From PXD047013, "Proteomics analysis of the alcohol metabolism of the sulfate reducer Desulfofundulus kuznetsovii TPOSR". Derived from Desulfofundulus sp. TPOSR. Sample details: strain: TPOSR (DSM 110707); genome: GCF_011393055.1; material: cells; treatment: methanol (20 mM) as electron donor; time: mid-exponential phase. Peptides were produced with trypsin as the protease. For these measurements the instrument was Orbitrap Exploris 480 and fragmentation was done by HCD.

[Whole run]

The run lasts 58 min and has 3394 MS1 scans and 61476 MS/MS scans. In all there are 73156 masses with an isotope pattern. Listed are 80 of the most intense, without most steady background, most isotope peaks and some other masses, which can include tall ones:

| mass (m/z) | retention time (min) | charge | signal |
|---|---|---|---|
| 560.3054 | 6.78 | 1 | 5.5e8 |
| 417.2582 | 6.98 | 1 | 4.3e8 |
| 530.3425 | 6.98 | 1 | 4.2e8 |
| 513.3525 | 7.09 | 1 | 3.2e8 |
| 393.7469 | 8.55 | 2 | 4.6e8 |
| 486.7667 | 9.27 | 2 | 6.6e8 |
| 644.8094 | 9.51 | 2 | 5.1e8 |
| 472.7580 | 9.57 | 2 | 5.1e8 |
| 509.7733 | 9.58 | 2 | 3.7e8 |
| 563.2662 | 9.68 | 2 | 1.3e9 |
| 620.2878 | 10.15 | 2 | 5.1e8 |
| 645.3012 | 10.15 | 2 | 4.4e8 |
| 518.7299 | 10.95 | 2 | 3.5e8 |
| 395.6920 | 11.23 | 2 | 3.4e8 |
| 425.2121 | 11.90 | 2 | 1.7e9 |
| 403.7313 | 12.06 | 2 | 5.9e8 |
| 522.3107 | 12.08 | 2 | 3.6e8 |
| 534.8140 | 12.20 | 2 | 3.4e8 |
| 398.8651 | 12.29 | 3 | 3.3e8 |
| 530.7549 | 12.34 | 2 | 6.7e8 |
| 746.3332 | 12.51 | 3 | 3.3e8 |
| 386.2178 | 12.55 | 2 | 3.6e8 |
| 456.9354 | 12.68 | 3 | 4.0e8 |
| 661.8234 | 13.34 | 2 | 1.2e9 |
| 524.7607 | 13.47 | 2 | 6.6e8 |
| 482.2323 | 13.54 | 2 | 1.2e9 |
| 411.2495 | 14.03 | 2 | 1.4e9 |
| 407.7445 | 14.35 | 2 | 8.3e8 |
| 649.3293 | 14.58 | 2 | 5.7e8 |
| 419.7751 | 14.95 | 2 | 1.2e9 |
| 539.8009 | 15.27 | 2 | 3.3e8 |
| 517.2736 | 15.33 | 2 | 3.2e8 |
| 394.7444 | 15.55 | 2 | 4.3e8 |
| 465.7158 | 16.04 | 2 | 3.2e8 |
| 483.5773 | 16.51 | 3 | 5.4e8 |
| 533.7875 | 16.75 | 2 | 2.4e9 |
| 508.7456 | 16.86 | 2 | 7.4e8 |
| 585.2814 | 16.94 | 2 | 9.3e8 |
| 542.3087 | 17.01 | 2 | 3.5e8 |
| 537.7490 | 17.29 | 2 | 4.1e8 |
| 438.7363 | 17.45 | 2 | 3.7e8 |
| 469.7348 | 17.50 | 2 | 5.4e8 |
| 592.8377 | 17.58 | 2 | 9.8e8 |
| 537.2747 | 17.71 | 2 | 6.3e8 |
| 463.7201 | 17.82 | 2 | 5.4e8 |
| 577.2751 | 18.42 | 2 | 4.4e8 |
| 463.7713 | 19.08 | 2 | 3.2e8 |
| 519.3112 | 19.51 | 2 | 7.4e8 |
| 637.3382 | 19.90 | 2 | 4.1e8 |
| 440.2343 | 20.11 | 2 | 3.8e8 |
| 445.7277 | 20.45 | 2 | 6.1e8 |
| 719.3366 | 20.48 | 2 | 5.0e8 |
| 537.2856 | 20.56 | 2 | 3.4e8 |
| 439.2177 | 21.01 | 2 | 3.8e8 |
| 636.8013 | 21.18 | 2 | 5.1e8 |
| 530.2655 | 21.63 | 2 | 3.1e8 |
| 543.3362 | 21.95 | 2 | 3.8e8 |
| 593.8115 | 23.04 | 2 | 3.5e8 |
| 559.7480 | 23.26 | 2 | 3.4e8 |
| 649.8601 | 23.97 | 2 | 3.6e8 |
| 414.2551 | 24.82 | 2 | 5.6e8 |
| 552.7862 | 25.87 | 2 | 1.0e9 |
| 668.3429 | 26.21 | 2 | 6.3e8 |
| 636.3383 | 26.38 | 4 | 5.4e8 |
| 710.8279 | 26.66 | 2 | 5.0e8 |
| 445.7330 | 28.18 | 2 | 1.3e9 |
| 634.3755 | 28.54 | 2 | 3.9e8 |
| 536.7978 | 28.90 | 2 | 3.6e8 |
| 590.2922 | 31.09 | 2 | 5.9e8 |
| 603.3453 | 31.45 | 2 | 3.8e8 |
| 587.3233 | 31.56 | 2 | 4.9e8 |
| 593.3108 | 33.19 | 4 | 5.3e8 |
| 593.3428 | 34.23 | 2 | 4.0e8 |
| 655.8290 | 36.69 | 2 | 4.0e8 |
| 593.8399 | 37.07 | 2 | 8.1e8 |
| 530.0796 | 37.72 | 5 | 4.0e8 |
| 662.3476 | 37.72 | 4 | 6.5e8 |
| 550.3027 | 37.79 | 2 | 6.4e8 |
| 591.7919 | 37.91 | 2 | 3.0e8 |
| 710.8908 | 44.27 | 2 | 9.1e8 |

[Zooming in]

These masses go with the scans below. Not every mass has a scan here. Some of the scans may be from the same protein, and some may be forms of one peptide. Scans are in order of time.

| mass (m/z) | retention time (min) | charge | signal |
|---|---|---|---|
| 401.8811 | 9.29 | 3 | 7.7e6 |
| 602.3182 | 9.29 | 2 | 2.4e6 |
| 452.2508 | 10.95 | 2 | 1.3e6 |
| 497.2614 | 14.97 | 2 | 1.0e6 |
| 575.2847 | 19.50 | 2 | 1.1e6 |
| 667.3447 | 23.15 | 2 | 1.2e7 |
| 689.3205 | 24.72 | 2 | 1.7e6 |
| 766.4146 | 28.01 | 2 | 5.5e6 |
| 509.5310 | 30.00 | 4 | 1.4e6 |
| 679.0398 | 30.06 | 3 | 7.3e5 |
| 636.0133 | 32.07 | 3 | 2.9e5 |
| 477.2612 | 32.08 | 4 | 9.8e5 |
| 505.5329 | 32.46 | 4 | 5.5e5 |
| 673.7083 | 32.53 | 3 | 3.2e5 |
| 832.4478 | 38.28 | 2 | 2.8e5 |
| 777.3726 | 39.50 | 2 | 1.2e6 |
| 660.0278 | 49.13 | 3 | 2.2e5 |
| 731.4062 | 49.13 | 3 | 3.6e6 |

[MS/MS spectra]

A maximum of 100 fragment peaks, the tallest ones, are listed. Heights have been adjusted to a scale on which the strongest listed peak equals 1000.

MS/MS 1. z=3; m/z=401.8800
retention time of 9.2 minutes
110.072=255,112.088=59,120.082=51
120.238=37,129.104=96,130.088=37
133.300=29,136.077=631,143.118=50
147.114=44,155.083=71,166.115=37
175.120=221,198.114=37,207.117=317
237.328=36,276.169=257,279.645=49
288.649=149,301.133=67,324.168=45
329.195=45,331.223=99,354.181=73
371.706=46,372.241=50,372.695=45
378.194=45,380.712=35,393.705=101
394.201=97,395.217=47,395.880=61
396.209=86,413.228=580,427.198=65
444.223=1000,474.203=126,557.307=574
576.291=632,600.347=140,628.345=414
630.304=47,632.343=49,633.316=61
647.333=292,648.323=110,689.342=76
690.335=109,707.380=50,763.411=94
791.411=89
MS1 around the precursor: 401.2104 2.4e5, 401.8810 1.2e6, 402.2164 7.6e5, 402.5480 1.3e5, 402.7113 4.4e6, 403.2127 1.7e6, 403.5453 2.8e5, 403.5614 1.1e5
Candidates:
1. RTADLAYHTR, 0.99
Fragment ions: 110.072 is imm(H), 112.088 is imm(R-NH3), 136.077 is imm(Y), 175.120 is y1, 198.114 is y3-H2O++, 207.117 is y3++, 276.169 is y2, 279.645 is y4-H2O++, 288.649 is y4++, 301.133 is YH internal, 324.168 is y5++, 329.195 is b3, 371.706 is y6-H2O++, 380.712 is y6++, 395.217 is y3-H2O, 395.880 is prec-H2O+++, 396.209 is b7++, 413.228 is y3, 427.198 is b4-NH3, 444.223 is b4, 557.307 is b5, 576.291 is y4, 600.347 is a6, 628.345 is b6, 630.304 is y5-NH3, 647.333 is y5, 763.411 is a7, 791.411 is b7

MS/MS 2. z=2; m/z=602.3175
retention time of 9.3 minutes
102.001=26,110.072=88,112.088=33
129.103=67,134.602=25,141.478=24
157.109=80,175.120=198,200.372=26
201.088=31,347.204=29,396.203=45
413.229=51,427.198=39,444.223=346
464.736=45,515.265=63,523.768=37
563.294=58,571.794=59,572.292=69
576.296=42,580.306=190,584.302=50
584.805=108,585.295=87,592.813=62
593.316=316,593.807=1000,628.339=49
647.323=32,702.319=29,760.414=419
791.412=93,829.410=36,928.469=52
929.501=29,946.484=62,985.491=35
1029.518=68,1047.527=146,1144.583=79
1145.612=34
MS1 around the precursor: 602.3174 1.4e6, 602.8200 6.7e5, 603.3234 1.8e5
The same neutral mass as scan 1, in a different charge state and at about the same time. Recurring here: that scan's b4, b6, b7, b7++, y1, y3, y4 and y5.
Candidates:
1. RTADLAYHTR, 0.99
Fragment ions: 110.072 is imm(H), 112.088 is imm(R-NH3), 157.109 is y1-H2O, 175.120 is y1, 396.203 is b7++, 413.229 is y3, 427.198 is b4-NH3, 444.223 is b4, 464.736 is b8++, 515.265 is b9++, 576.296 is y4, 593.316 is prec-H2O++, 593.807 is prec-NH3++, 628.339 is b6, 647.323 is y5, 760.414 is y6, 791.412 is b7, 928.469 is b8, 946.484 is y8, 1029.518 is b9, 1047.527 is y9

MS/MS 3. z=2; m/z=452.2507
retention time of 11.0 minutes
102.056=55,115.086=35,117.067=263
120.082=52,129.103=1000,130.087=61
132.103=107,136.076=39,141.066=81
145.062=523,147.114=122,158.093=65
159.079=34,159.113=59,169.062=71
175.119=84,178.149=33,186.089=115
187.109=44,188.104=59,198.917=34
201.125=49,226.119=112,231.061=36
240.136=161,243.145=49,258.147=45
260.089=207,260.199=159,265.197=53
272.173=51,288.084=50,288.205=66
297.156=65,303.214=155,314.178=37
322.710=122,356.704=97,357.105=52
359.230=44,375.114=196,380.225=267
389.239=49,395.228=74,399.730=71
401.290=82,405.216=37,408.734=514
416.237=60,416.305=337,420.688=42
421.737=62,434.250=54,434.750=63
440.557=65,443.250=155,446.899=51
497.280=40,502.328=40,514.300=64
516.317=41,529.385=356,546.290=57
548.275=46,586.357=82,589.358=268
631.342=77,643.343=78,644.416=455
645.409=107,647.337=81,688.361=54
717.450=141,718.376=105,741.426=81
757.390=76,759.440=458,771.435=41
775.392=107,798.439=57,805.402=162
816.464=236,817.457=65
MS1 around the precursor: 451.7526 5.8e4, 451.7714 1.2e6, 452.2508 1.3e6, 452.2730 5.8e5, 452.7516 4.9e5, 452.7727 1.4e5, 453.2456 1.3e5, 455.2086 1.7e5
Candidates:
1. SGDVEKIR, 0.95
Fragment ions: 102.056 is imm(E), 117.067 is a2, 145.062 is b2, 158.093 is y1-NH3, 175.119 is y1, 260.089 is b3, 288.205 is y2, 322.710 is y5++, 380.225 is y6++, 399.730 is y7-H2O++, 408.734 is y7++, 416.305 is y3, 443.250 is prec-H2O++, 644.416 is y5, 741.426 is y6-H2O, 759.440 is y6, 798.439 is y7-H2O, 816.464 is y7
Likely also present: VSATIEER/2 at m/z 452.74, with 187.109 is b2, 258.147 is b3, 546.290 is y4, 647.337 is y5, 718.376 is y6

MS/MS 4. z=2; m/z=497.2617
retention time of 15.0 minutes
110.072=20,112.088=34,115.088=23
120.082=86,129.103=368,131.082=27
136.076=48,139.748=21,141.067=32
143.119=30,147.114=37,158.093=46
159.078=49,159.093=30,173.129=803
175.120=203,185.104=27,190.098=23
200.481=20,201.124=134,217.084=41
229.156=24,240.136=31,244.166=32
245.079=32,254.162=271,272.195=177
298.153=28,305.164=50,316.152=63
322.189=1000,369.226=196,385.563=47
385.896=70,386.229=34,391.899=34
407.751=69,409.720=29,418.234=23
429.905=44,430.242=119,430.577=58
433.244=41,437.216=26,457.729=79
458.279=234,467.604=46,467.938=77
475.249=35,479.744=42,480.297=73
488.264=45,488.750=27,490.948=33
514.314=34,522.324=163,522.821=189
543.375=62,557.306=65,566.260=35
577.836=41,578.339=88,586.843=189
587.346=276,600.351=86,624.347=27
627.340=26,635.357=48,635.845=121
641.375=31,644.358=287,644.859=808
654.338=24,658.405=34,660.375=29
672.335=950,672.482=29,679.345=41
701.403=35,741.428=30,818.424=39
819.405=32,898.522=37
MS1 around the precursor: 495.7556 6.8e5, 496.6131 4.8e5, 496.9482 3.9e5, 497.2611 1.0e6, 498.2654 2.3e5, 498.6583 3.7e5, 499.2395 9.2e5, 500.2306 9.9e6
Candidates:
1. GTRLEDFR, 0.99
Fragment ions: 112.088 is imm(R-NH3), 120.082 is imm(F), 131.082 is a2, 141.067 is b2-H2O, 158.093 is y1-NH3, 159.078 is b2, 175.120 is y1, 298.153 is b3-NH3, 305.164 is y2-NH3, 322.189 is y2, 437.216 is y3, 488.750 is prec-NH3++, 557.306 is b5, 566.260 is y4, 672.335 is b6, 679.345 is y5, 818.424 is y6-NH3, 819.405 is b7

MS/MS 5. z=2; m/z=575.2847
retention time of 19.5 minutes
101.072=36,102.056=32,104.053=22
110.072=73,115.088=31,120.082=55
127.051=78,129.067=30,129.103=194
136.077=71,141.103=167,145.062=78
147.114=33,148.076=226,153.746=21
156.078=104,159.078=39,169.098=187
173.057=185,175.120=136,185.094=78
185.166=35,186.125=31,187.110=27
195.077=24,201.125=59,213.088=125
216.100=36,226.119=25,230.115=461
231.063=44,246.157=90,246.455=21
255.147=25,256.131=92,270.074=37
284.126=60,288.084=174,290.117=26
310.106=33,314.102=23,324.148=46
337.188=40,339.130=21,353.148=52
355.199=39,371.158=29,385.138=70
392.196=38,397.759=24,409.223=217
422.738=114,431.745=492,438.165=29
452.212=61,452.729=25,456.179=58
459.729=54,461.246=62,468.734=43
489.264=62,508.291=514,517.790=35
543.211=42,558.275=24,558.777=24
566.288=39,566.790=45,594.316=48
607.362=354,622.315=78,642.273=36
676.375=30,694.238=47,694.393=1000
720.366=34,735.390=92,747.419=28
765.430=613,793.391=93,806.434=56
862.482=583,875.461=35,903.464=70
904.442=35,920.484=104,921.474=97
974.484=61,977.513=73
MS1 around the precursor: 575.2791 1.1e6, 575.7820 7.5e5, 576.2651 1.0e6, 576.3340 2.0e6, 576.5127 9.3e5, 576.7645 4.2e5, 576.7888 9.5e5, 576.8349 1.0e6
Candidates:
1. GDDPASVVYAR, 0.99
Fragment ions: 136.077 is imm(Y), 141.103 is PA-CO internal, 145.062 is a2, 159.078 is AS internal, 169.098 is PA internal, 173.057 is b2, 175.120 is y1, 185.094 is DP-CO internal, 187.110 is SV internal, 213.088 is DP internal, 231.063 is DD internal, 246.157 is y2, 256.131 is PAS internal, 270.074 is b3-H2O, 284.126 is DPA internal, 288.084 is b3, 355.199 is PASV internal, 371.158 is DPAS internal, 385.138 is b4, 392.196 is y3-NH3, 409.223 is y3, 422.738 is y8-H2O++, 431.745 is y8++, 438.165 is b5-H2O, 456.179 is b5, 489.264 is y9++, 508.291 is y4, 543.211 is b6, 607.362 is y5, 642.273 is b7, 694.393 is y6, 747.419 is y7-H2O, 765.430 is y7, 862.482 is y8, 977.513 is y9

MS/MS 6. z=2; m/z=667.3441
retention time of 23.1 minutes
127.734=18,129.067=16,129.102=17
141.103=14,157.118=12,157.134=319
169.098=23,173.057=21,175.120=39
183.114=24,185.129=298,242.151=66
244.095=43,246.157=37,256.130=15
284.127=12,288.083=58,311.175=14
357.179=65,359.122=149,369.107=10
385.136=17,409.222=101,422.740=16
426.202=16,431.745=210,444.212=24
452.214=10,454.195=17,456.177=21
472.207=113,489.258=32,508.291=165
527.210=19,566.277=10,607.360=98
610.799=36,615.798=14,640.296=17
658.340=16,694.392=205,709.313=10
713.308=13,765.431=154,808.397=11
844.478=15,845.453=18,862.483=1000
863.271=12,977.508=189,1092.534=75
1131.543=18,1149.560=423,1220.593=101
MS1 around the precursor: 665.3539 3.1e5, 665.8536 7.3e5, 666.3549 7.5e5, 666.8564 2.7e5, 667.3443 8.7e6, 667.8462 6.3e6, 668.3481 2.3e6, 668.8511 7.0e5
Compared with scan 5, this peptide measures about 184.12 Da heavier. Shared peaks include that scan's y4, y5, y6, y7, y8, y8++, y9 and y9++. Shifted by that mass: scan 5's b2 to 357.179 (b4 here), b3 to 472.207 (b5 here), b5 to 640.296 (b7 here).
Candidates:
1. LAGDDPASVVYAR, 0.99
Fragment ions: 129.067 is AG internal, 141.103 is PA-CO internal, 157.134 is a2, 169.098 is PA internal, 173.057 is GD internal, 175.120 is y1, 185.129 is b2, 242.151 is b3, 244.095 is AGD internal, 246.157 is y2, 256.130 is PAS internal, 284.127 is DPA internal, 288.083 is GDD internal, 357.179 is b4, 359.122 is AGDD internal, 385.136 is GDDP internal, 409.222 is y3, 422.740 is y8-H2O++, 431.745 is y8++, 444.212 is a5, 454.195 is b5-H2O, 472.207 is b5, 489.258 is y9++, 508.291 is y4, 566.277 is y11-H2O++, 607.360 is y5, 610.799 is y12++, 640.296 is b7, 658.340 is prec-H2O++, 694.392 is y6, 709.313 is b8-H2O, 765.431 is y7, 844.478 is y8-H2O, 845.453 is y8-NH3, 862.483 is y8, 977.508 is y9, 1092.534 is y10, 1131.543 is y11-H2O, 1149.560 is y11, 1220.593 is y12

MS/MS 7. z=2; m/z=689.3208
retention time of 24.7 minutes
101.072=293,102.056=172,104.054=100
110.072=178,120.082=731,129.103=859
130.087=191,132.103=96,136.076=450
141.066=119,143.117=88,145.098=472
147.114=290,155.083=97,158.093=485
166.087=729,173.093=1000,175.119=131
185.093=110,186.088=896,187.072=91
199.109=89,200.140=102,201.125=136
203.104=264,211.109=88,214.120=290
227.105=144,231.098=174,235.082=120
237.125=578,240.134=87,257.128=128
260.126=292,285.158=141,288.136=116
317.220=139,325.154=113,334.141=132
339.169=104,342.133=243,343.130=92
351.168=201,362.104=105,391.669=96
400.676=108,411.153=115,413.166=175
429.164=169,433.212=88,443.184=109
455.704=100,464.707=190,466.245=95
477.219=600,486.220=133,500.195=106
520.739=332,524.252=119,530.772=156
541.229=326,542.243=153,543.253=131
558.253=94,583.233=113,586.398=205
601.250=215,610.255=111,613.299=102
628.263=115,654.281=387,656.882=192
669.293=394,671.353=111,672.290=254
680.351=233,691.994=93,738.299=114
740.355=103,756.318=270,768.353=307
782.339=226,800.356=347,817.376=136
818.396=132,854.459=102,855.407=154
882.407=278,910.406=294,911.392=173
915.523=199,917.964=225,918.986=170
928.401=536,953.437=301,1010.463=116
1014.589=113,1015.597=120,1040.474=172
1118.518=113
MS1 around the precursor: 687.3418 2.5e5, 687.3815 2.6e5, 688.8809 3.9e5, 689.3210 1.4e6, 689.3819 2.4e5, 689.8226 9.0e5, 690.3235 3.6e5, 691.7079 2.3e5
Candidates:
1. TASPEDAQQVNAF, 0.99
Fragment ions: 101.072 is imm(Q), 102.056 is imm(E), 120.082 is imm(F), 145.098 is a2, 155.083 is b2-H2O, 166.087 is y1, 173.093 is b2, 237.125 is y2, 260.126 is b3, 285.158 is VNA internal, 334.141 is y3-NH3, 339.169 is b4-H2O, 342.133 is PED internal, 351.168 is y3, 413.166 is PEDA internal, 429.164 is SPED internal, 433.212 is y4-NH3, 486.220 is b5, 541.229 is PEDAQ internal, 583.233 is b6-H2O, 601.250 is b6, 654.281 is b7-H2O, 672.290 is b7, 782.339 is b8-H2O, 800.356 is b8, 928.401 is b9, 1118.518 is y10

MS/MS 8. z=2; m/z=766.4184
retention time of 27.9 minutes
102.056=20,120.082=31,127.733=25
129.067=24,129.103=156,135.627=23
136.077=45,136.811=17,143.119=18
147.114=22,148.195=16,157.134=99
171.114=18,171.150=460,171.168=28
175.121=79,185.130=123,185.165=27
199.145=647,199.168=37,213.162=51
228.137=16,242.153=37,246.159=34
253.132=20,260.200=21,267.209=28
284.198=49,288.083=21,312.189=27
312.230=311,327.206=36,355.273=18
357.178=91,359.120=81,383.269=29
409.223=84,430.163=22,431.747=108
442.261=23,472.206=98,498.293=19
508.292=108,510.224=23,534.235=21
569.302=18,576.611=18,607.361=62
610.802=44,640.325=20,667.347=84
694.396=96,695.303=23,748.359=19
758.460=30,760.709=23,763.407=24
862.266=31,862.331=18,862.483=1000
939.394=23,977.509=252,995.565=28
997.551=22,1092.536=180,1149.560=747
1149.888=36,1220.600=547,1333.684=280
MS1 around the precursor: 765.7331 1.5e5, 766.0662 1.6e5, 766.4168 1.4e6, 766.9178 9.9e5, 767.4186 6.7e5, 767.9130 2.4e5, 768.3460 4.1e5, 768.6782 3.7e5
Relative to scan 6, this peptide measures about 198.15 Da heavier. The peaks in common include scan 6's y6, y8, y8++, y9, y10, y11, y12 and y12++. Moved by the same mass: that scan's b2 to 383.269 (b4 here).
Candidates:
1. VVLAGDDPASVVYAR, 0.90
Fragment ions: 129.067 is AG internal, 136.077 is imm(Y), 157.134 is LA-CO internal, 171.150 is a2, 175.121 is y1, 185.130 is LA internal, 185.165 is VL-CO internal, 199.145 is b2, 213.162 is VL internal, 242.153 is LAG internal, 246.159 is y2, 284.198 is VLA internal, 288.083 is GDD internal, 312.230 is b3, 355.273 is a4, 357.178 is LAGD internal, 359.120 is AGDD internal, 383.269 is b4, 409.223 is y3, 431.747 is y8++, 508.292 is y4, 607.361 is y5, 610.802 is y12++, 667.347 is y13++, 694.396 is y6, 862.483 is y8, 977.509 is y9, 1092.536 is y10, 1149.560 is y11, 1220.600 is y12, 1333.684 is y13

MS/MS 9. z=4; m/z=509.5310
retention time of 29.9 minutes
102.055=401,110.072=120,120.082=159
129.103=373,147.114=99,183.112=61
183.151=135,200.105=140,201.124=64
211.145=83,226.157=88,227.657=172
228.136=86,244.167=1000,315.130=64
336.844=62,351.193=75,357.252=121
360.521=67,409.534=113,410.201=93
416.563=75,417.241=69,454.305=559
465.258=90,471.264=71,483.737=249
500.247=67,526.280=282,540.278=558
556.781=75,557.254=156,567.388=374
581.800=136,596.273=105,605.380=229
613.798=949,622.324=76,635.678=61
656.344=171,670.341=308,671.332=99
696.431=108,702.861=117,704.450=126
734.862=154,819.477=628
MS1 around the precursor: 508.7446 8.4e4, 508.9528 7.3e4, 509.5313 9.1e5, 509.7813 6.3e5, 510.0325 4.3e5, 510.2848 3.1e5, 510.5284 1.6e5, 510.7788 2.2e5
Candidates:
1. LNKDDSVHGIM(+15.99)IELPLPK, 0.99
Fragment ions: 102.055 is imm(E), 110.072 is imm(H), 129.103 is y1-H2O, 147.114 is y1, 183.151 is LP-CO internal, 211.145 is LP internal, 226.157 is y2-H2O, 227.657 is y4++, 228.136 is b2, 244.167 is y2, 357.252 is y3, 360.521 is b10+++, 409.534 is b11+++, 454.305 is y4, 471.264 is b4, 483.737 is b9++, 540.278 is b10++, 567.388 is y5, 613.798 is b11++, 670.341 is b12++, 696.431 is y6, 734.862 is b13++

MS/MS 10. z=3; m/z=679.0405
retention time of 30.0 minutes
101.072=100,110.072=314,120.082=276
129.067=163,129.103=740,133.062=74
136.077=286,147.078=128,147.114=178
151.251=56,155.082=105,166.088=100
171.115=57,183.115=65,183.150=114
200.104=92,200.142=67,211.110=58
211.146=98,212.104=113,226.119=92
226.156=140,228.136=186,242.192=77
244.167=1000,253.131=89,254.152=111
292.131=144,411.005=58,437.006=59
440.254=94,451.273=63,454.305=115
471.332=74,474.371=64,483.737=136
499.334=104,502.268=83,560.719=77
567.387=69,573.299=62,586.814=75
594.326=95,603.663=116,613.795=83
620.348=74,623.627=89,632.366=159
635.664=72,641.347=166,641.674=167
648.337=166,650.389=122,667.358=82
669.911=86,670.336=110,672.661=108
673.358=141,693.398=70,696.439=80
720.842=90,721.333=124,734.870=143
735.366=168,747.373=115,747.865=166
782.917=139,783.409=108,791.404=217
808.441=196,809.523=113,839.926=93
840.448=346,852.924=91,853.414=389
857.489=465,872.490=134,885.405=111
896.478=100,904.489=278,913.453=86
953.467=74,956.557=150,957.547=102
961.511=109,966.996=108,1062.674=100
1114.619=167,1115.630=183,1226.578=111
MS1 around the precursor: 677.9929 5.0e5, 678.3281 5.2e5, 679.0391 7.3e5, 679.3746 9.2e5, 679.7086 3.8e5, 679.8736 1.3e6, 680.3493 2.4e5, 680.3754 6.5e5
The same neutral mass as scan 9, at another charge and at about the same time. The peaks in common include scan 9's b11++, b12++, b13++, y1, y2, y4, y5 and y6.
Candidates:
1. LNKDDSVHGIM(+15.99)IELPLPK, 0.99
Fragment ions: 110.072 is imm(H), 129.103 is y1-H2O, 147.114 is y1, 200.142 is a2, 211.110 is b2-NH3, 226.156 is y2-H2O, 228.136 is b2, 244.167 is y2, 454.305 is y4, 483.737 is b9++, 567.387 is y5, 613.795 is b11++, 632.366 is y11++, 641.347 is y17+++, 670.336 is b12++, 673.358 is prec-NH3+++, 696.439 is y6, 734.870 is b13++, 735.366 is b13++ isotope, 782.917 is y14++, 791.404 is b14++, 808.441 is y15-CH4SO++, 809.523 is y7, 839.926 is b15++, 840.448 is y15++, 872.490 is y16-CH4SO++, 896.478 is b16++, 904.489 is y16++, 956.557 is y8, 961.511 is y17++, 1226.578 is b11

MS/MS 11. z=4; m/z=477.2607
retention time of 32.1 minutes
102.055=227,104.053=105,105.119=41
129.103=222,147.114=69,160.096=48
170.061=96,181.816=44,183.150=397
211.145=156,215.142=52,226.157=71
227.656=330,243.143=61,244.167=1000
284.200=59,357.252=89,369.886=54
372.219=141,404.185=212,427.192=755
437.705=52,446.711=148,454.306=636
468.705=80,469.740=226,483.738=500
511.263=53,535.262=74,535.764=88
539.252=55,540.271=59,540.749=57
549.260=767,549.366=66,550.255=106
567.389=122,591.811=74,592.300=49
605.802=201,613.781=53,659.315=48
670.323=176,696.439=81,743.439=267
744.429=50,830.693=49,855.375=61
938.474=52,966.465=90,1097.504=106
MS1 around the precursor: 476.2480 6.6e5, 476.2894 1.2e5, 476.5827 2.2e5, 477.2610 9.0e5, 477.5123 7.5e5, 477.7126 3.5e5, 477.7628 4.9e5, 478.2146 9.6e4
Compared with scan 9, this peptide measures about 129.08 Da lighter. Recurring here: that scan's y1, y2, y3, y4, y4++, y5 and y6. Moved by the same mass, divided by the ion's charge: that scan's b11++ to 549.260 (b10++ here), b12++ to 605.802 (b11++ here), b13++ to 670.323 (b12++ here).
Candidates:
1. NKDDSVHGIMIELPLPK, 0.99
Fragment ions: 102.055 is imm(E), 104.053 is imm(M), 129.103 is y1-H2O, 147.114 is y1, 183.150 is LP-CO internal, 211.145 is LP internal, 226.157 is y2-H2O, 227.656 is y4++, 243.143 is b2, 244.167 is y2, 284.200 is y5++, 357.252 is y3, 427.192 is b8++, 454.306 is y4, 483.738 is b9++, 540.749 is b10-NH3++, 549.260 is b10++, 567.389 is y5, 605.802 is b11++, 670.323 is b12++, 696.439 is y6, 938.474 is a9, 966.465 is b9, 1097.504 is b10

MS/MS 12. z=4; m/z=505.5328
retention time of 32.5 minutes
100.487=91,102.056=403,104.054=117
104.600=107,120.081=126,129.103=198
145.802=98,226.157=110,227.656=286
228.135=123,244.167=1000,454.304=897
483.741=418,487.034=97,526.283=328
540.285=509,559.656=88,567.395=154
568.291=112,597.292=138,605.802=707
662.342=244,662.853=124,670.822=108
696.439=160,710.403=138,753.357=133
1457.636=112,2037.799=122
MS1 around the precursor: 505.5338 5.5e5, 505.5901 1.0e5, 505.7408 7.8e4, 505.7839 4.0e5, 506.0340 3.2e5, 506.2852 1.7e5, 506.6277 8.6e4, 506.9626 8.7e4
Relative to scan 9, this peptide measures about 15.99 Da lighter. The peaks in common include scan 9's b2, b9++, b10++, y2, y4, y4++, y5 and y6. Shifted by that mass, divided by the ion's charge: scan 9's b11++ to 605.802, b12++ to 662.342.
Candidates:
1. LNKDDSVHGIMIELPLPK, 0.90
Fragment ions: 102.056 is imm(E), 104.054 is imm(M), 129.103 is y1-H2O, 226.157 is y2-H2O, 227.656 is y4++, 228.135 is b2, 244.167 is y2, 454.304 is y4, 483.741 is b9++, 540.285 is b10++, 567.395 is y5, 597.292 is b11-NH3++, 605.802 is b11++, 662.342 is b12++, 696.439 is y6

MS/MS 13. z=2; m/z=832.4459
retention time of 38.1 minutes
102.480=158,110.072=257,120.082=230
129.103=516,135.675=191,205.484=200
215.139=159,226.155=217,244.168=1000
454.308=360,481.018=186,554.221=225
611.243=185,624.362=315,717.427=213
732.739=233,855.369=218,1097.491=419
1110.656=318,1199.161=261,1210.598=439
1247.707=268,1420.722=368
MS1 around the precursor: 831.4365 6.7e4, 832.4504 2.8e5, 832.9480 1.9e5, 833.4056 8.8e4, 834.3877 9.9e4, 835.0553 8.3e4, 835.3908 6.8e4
Against scan 11, this peptide measures about 242.14 Da lighter. Shared peaks include scan 11's y2 and y4. Shifted by that mass: that scan's b10 to 855.369 (b8 here).
Candidates:
1. DDSVHGIMIELPLPK, 0.99
Fragment ions: 110.072 is imm(H), 129.103 is y1-H2O, 226.155 is y2-H2O, 244.168 is y2, 454.308 is y4, 554.221 is b5, 611.243 is b6, 624.362 is y11++, 717.427 is y13++, 855.369 is b8, 1097.491 is b10, 1110.656 is y10, 1210.598 is b11, 1247.707 is y11, 1420.722 is b13

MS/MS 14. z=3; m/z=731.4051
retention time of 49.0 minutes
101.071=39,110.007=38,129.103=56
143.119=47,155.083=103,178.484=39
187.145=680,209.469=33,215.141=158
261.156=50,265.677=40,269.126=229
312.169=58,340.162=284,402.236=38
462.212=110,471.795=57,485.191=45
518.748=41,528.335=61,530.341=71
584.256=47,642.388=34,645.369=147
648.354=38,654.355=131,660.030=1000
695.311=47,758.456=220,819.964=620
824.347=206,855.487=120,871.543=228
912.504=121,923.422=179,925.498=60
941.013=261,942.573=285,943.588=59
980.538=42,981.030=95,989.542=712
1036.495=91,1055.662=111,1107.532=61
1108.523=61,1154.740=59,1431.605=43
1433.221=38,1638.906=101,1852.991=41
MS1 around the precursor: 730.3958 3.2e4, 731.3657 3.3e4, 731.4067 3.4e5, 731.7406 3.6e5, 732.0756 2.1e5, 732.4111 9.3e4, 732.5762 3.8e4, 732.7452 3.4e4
Candidates:
1. TLPGNAPEEEVLALIDRLNK, 0.99
Fragment ions: 129.103 is y1-H2O, 155.083 is PG internal, 187.145 is a2, 215.141 is b2, 261.156 is y2, 265.677 is y4++, 269.126 is PGN internal, 340.162 is PGNA internal, 471.795 is y8++, 485.191 is PEEE internal, 528.335 is y9++, 530.341 is y4, 584.256 is PEEEV internal, 642.388 is y11++, 645.369 is y5, 660.030 is y18+++, 758.456 is y6, 819.964 is y14++, 855.487 is y15++, 871.543 is y7, 912.504 is y16++, 941.013 is y17++, 942.573 is y8, 980.538 is y18-H2O++, 981.030 is y18-NH3++, 989.542 is y18++, 1055.662 is y9, 1154.740 is y10, 1638.906 is y14

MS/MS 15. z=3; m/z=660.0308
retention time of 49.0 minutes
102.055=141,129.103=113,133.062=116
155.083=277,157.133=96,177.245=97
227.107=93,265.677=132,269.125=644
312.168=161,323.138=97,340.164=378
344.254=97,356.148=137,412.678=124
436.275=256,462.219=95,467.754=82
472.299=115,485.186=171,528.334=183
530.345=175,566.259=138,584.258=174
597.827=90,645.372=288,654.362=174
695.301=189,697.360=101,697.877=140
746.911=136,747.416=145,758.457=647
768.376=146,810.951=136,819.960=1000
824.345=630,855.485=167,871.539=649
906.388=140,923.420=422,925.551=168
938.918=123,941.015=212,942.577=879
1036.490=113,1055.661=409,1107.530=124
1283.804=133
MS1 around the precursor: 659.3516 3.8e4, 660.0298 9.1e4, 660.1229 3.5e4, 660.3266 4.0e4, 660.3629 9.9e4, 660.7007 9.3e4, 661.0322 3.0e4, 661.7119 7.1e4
Relative to scan 14, the neutral mass is about 214.12 Da lighter. The two peak together, so the shorter may have broken off the longer in the ion source. Recurring here: that scan's y6, y7, y8, y9, y9++, y14++, y15++ and y17++.
Candidates:
1. PGNAPEEEVLALIDRLNK, 0.99
Fragment ions: 102.055 is imm(E), 129.103 is y1-H2O, 155.083 is b2, 265.677 is y4++, 269.125 is b3, 312.168 is a4, 323.138 is b4-NH3, 340.164 is b4, 356.148 is PEE internal, 436.275 is y7++, 485.186 is PEEE internal, 528.334 is y9++, 530.345 is y4, 566.259 is b6, 584.258 is PEEEV internal, 645.372 is y5, 654.362 is prec-NH3+++, 695.301 is b7, 758.457 is y6, 810.951 is y14-H2O++, 819.960 is y14++, 824.345 is b8, 855.485 is y15++, 871.539 is y7, 906.388 is b9-NH3, 923.420 is b9, 925.551 is y8-NH3, 941.015 is y17++, 942.577 is y8, 1036.490 is b10, 1055.661 is y9, 1107.530 is b11

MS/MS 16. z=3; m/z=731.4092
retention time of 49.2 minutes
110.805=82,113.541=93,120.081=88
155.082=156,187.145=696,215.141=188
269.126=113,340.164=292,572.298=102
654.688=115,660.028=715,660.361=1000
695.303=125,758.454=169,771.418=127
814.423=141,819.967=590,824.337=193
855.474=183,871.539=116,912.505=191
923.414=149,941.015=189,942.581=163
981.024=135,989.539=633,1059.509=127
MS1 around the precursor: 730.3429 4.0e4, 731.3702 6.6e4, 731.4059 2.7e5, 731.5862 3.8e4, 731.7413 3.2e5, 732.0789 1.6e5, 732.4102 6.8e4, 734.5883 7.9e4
Same precursor as scan 14 and at about the same time. The peaks in common include scan 14's y7, y8, y14++, y15++, y16++, y17++, y18++ and y18+++.
Candidates:
1. TLPGNAPEEEVLALIDRLNK, 0.90
Fragment ions: 155.082 is PG internal, 187.145 is a2, 215.141 is b2, 269.126 is PGN internal, 340.164 is PGNA internal, 660.028 is y18+++, 660.361 is y18+++ isotope, 758.454 is y6, 771.418 is y13++, 819.967 is y14++, 855.474 is y15++, 871.539 is y7, 912.505 is y16++, 941.015 is y17++, 942.581 is y8, 981.024 is y18-NH3++, 989.539 is y18++

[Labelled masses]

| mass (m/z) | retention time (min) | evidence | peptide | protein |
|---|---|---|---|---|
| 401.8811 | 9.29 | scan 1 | RTADLAYHTR | a variant or close relative of folD |
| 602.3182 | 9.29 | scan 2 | RTADLAYHTR | a variant or close relative of folD |
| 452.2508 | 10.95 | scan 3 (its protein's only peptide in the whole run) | SGDVEKIR | Stage 0 sporulation protein A homolog (A0A6N7ITB8) (rests on one peptide) |
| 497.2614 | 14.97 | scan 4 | GTRLEDFR | DUF3786 domain-containing protein (A0A1M6DKE7) |
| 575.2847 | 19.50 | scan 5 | GDDPASVVYAR | folD |
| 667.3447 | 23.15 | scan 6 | LAGDDPASVVYAR | folD |
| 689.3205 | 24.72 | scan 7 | TASPEDAQQVNAF | tpiA |
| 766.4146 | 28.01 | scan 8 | VVLAGDDPASVVYAR | folD |
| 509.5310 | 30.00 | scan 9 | LNKDDSVHGIM(+15.99)IELPLPK | folD |
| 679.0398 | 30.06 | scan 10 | LNKDDSVHGIM(+15.99)IELPLPK | folD |
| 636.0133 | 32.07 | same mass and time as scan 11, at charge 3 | NKDDSVHGIMIELPLPK | folD |
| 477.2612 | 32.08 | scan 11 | NKDDSVHGIMIELPLPK | folD |
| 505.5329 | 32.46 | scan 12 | LNKDDSVHGIMIELPLPK | folD |
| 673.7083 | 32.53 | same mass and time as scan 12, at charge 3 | LNKDDSVHGIMIELPLPK | folD |
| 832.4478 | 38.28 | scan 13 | DDSVHGIMIELPLPK | folD |
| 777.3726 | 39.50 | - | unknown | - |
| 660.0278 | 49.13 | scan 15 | PGNAPEEEVLALIDRLNK | folD |
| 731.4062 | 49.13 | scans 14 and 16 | TLPGNAPEEEVLALIDRLNK | folD |

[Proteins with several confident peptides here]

- Scans 1, 2, 5, 6, 8, 9, 10, 11, 12, 13, 14, 15 and 16: 9 peptides of Bifunctional protein FolD (folD, A0A1M6I5N1, Desulfofundulus thermosubterraneus) or of its close relatives.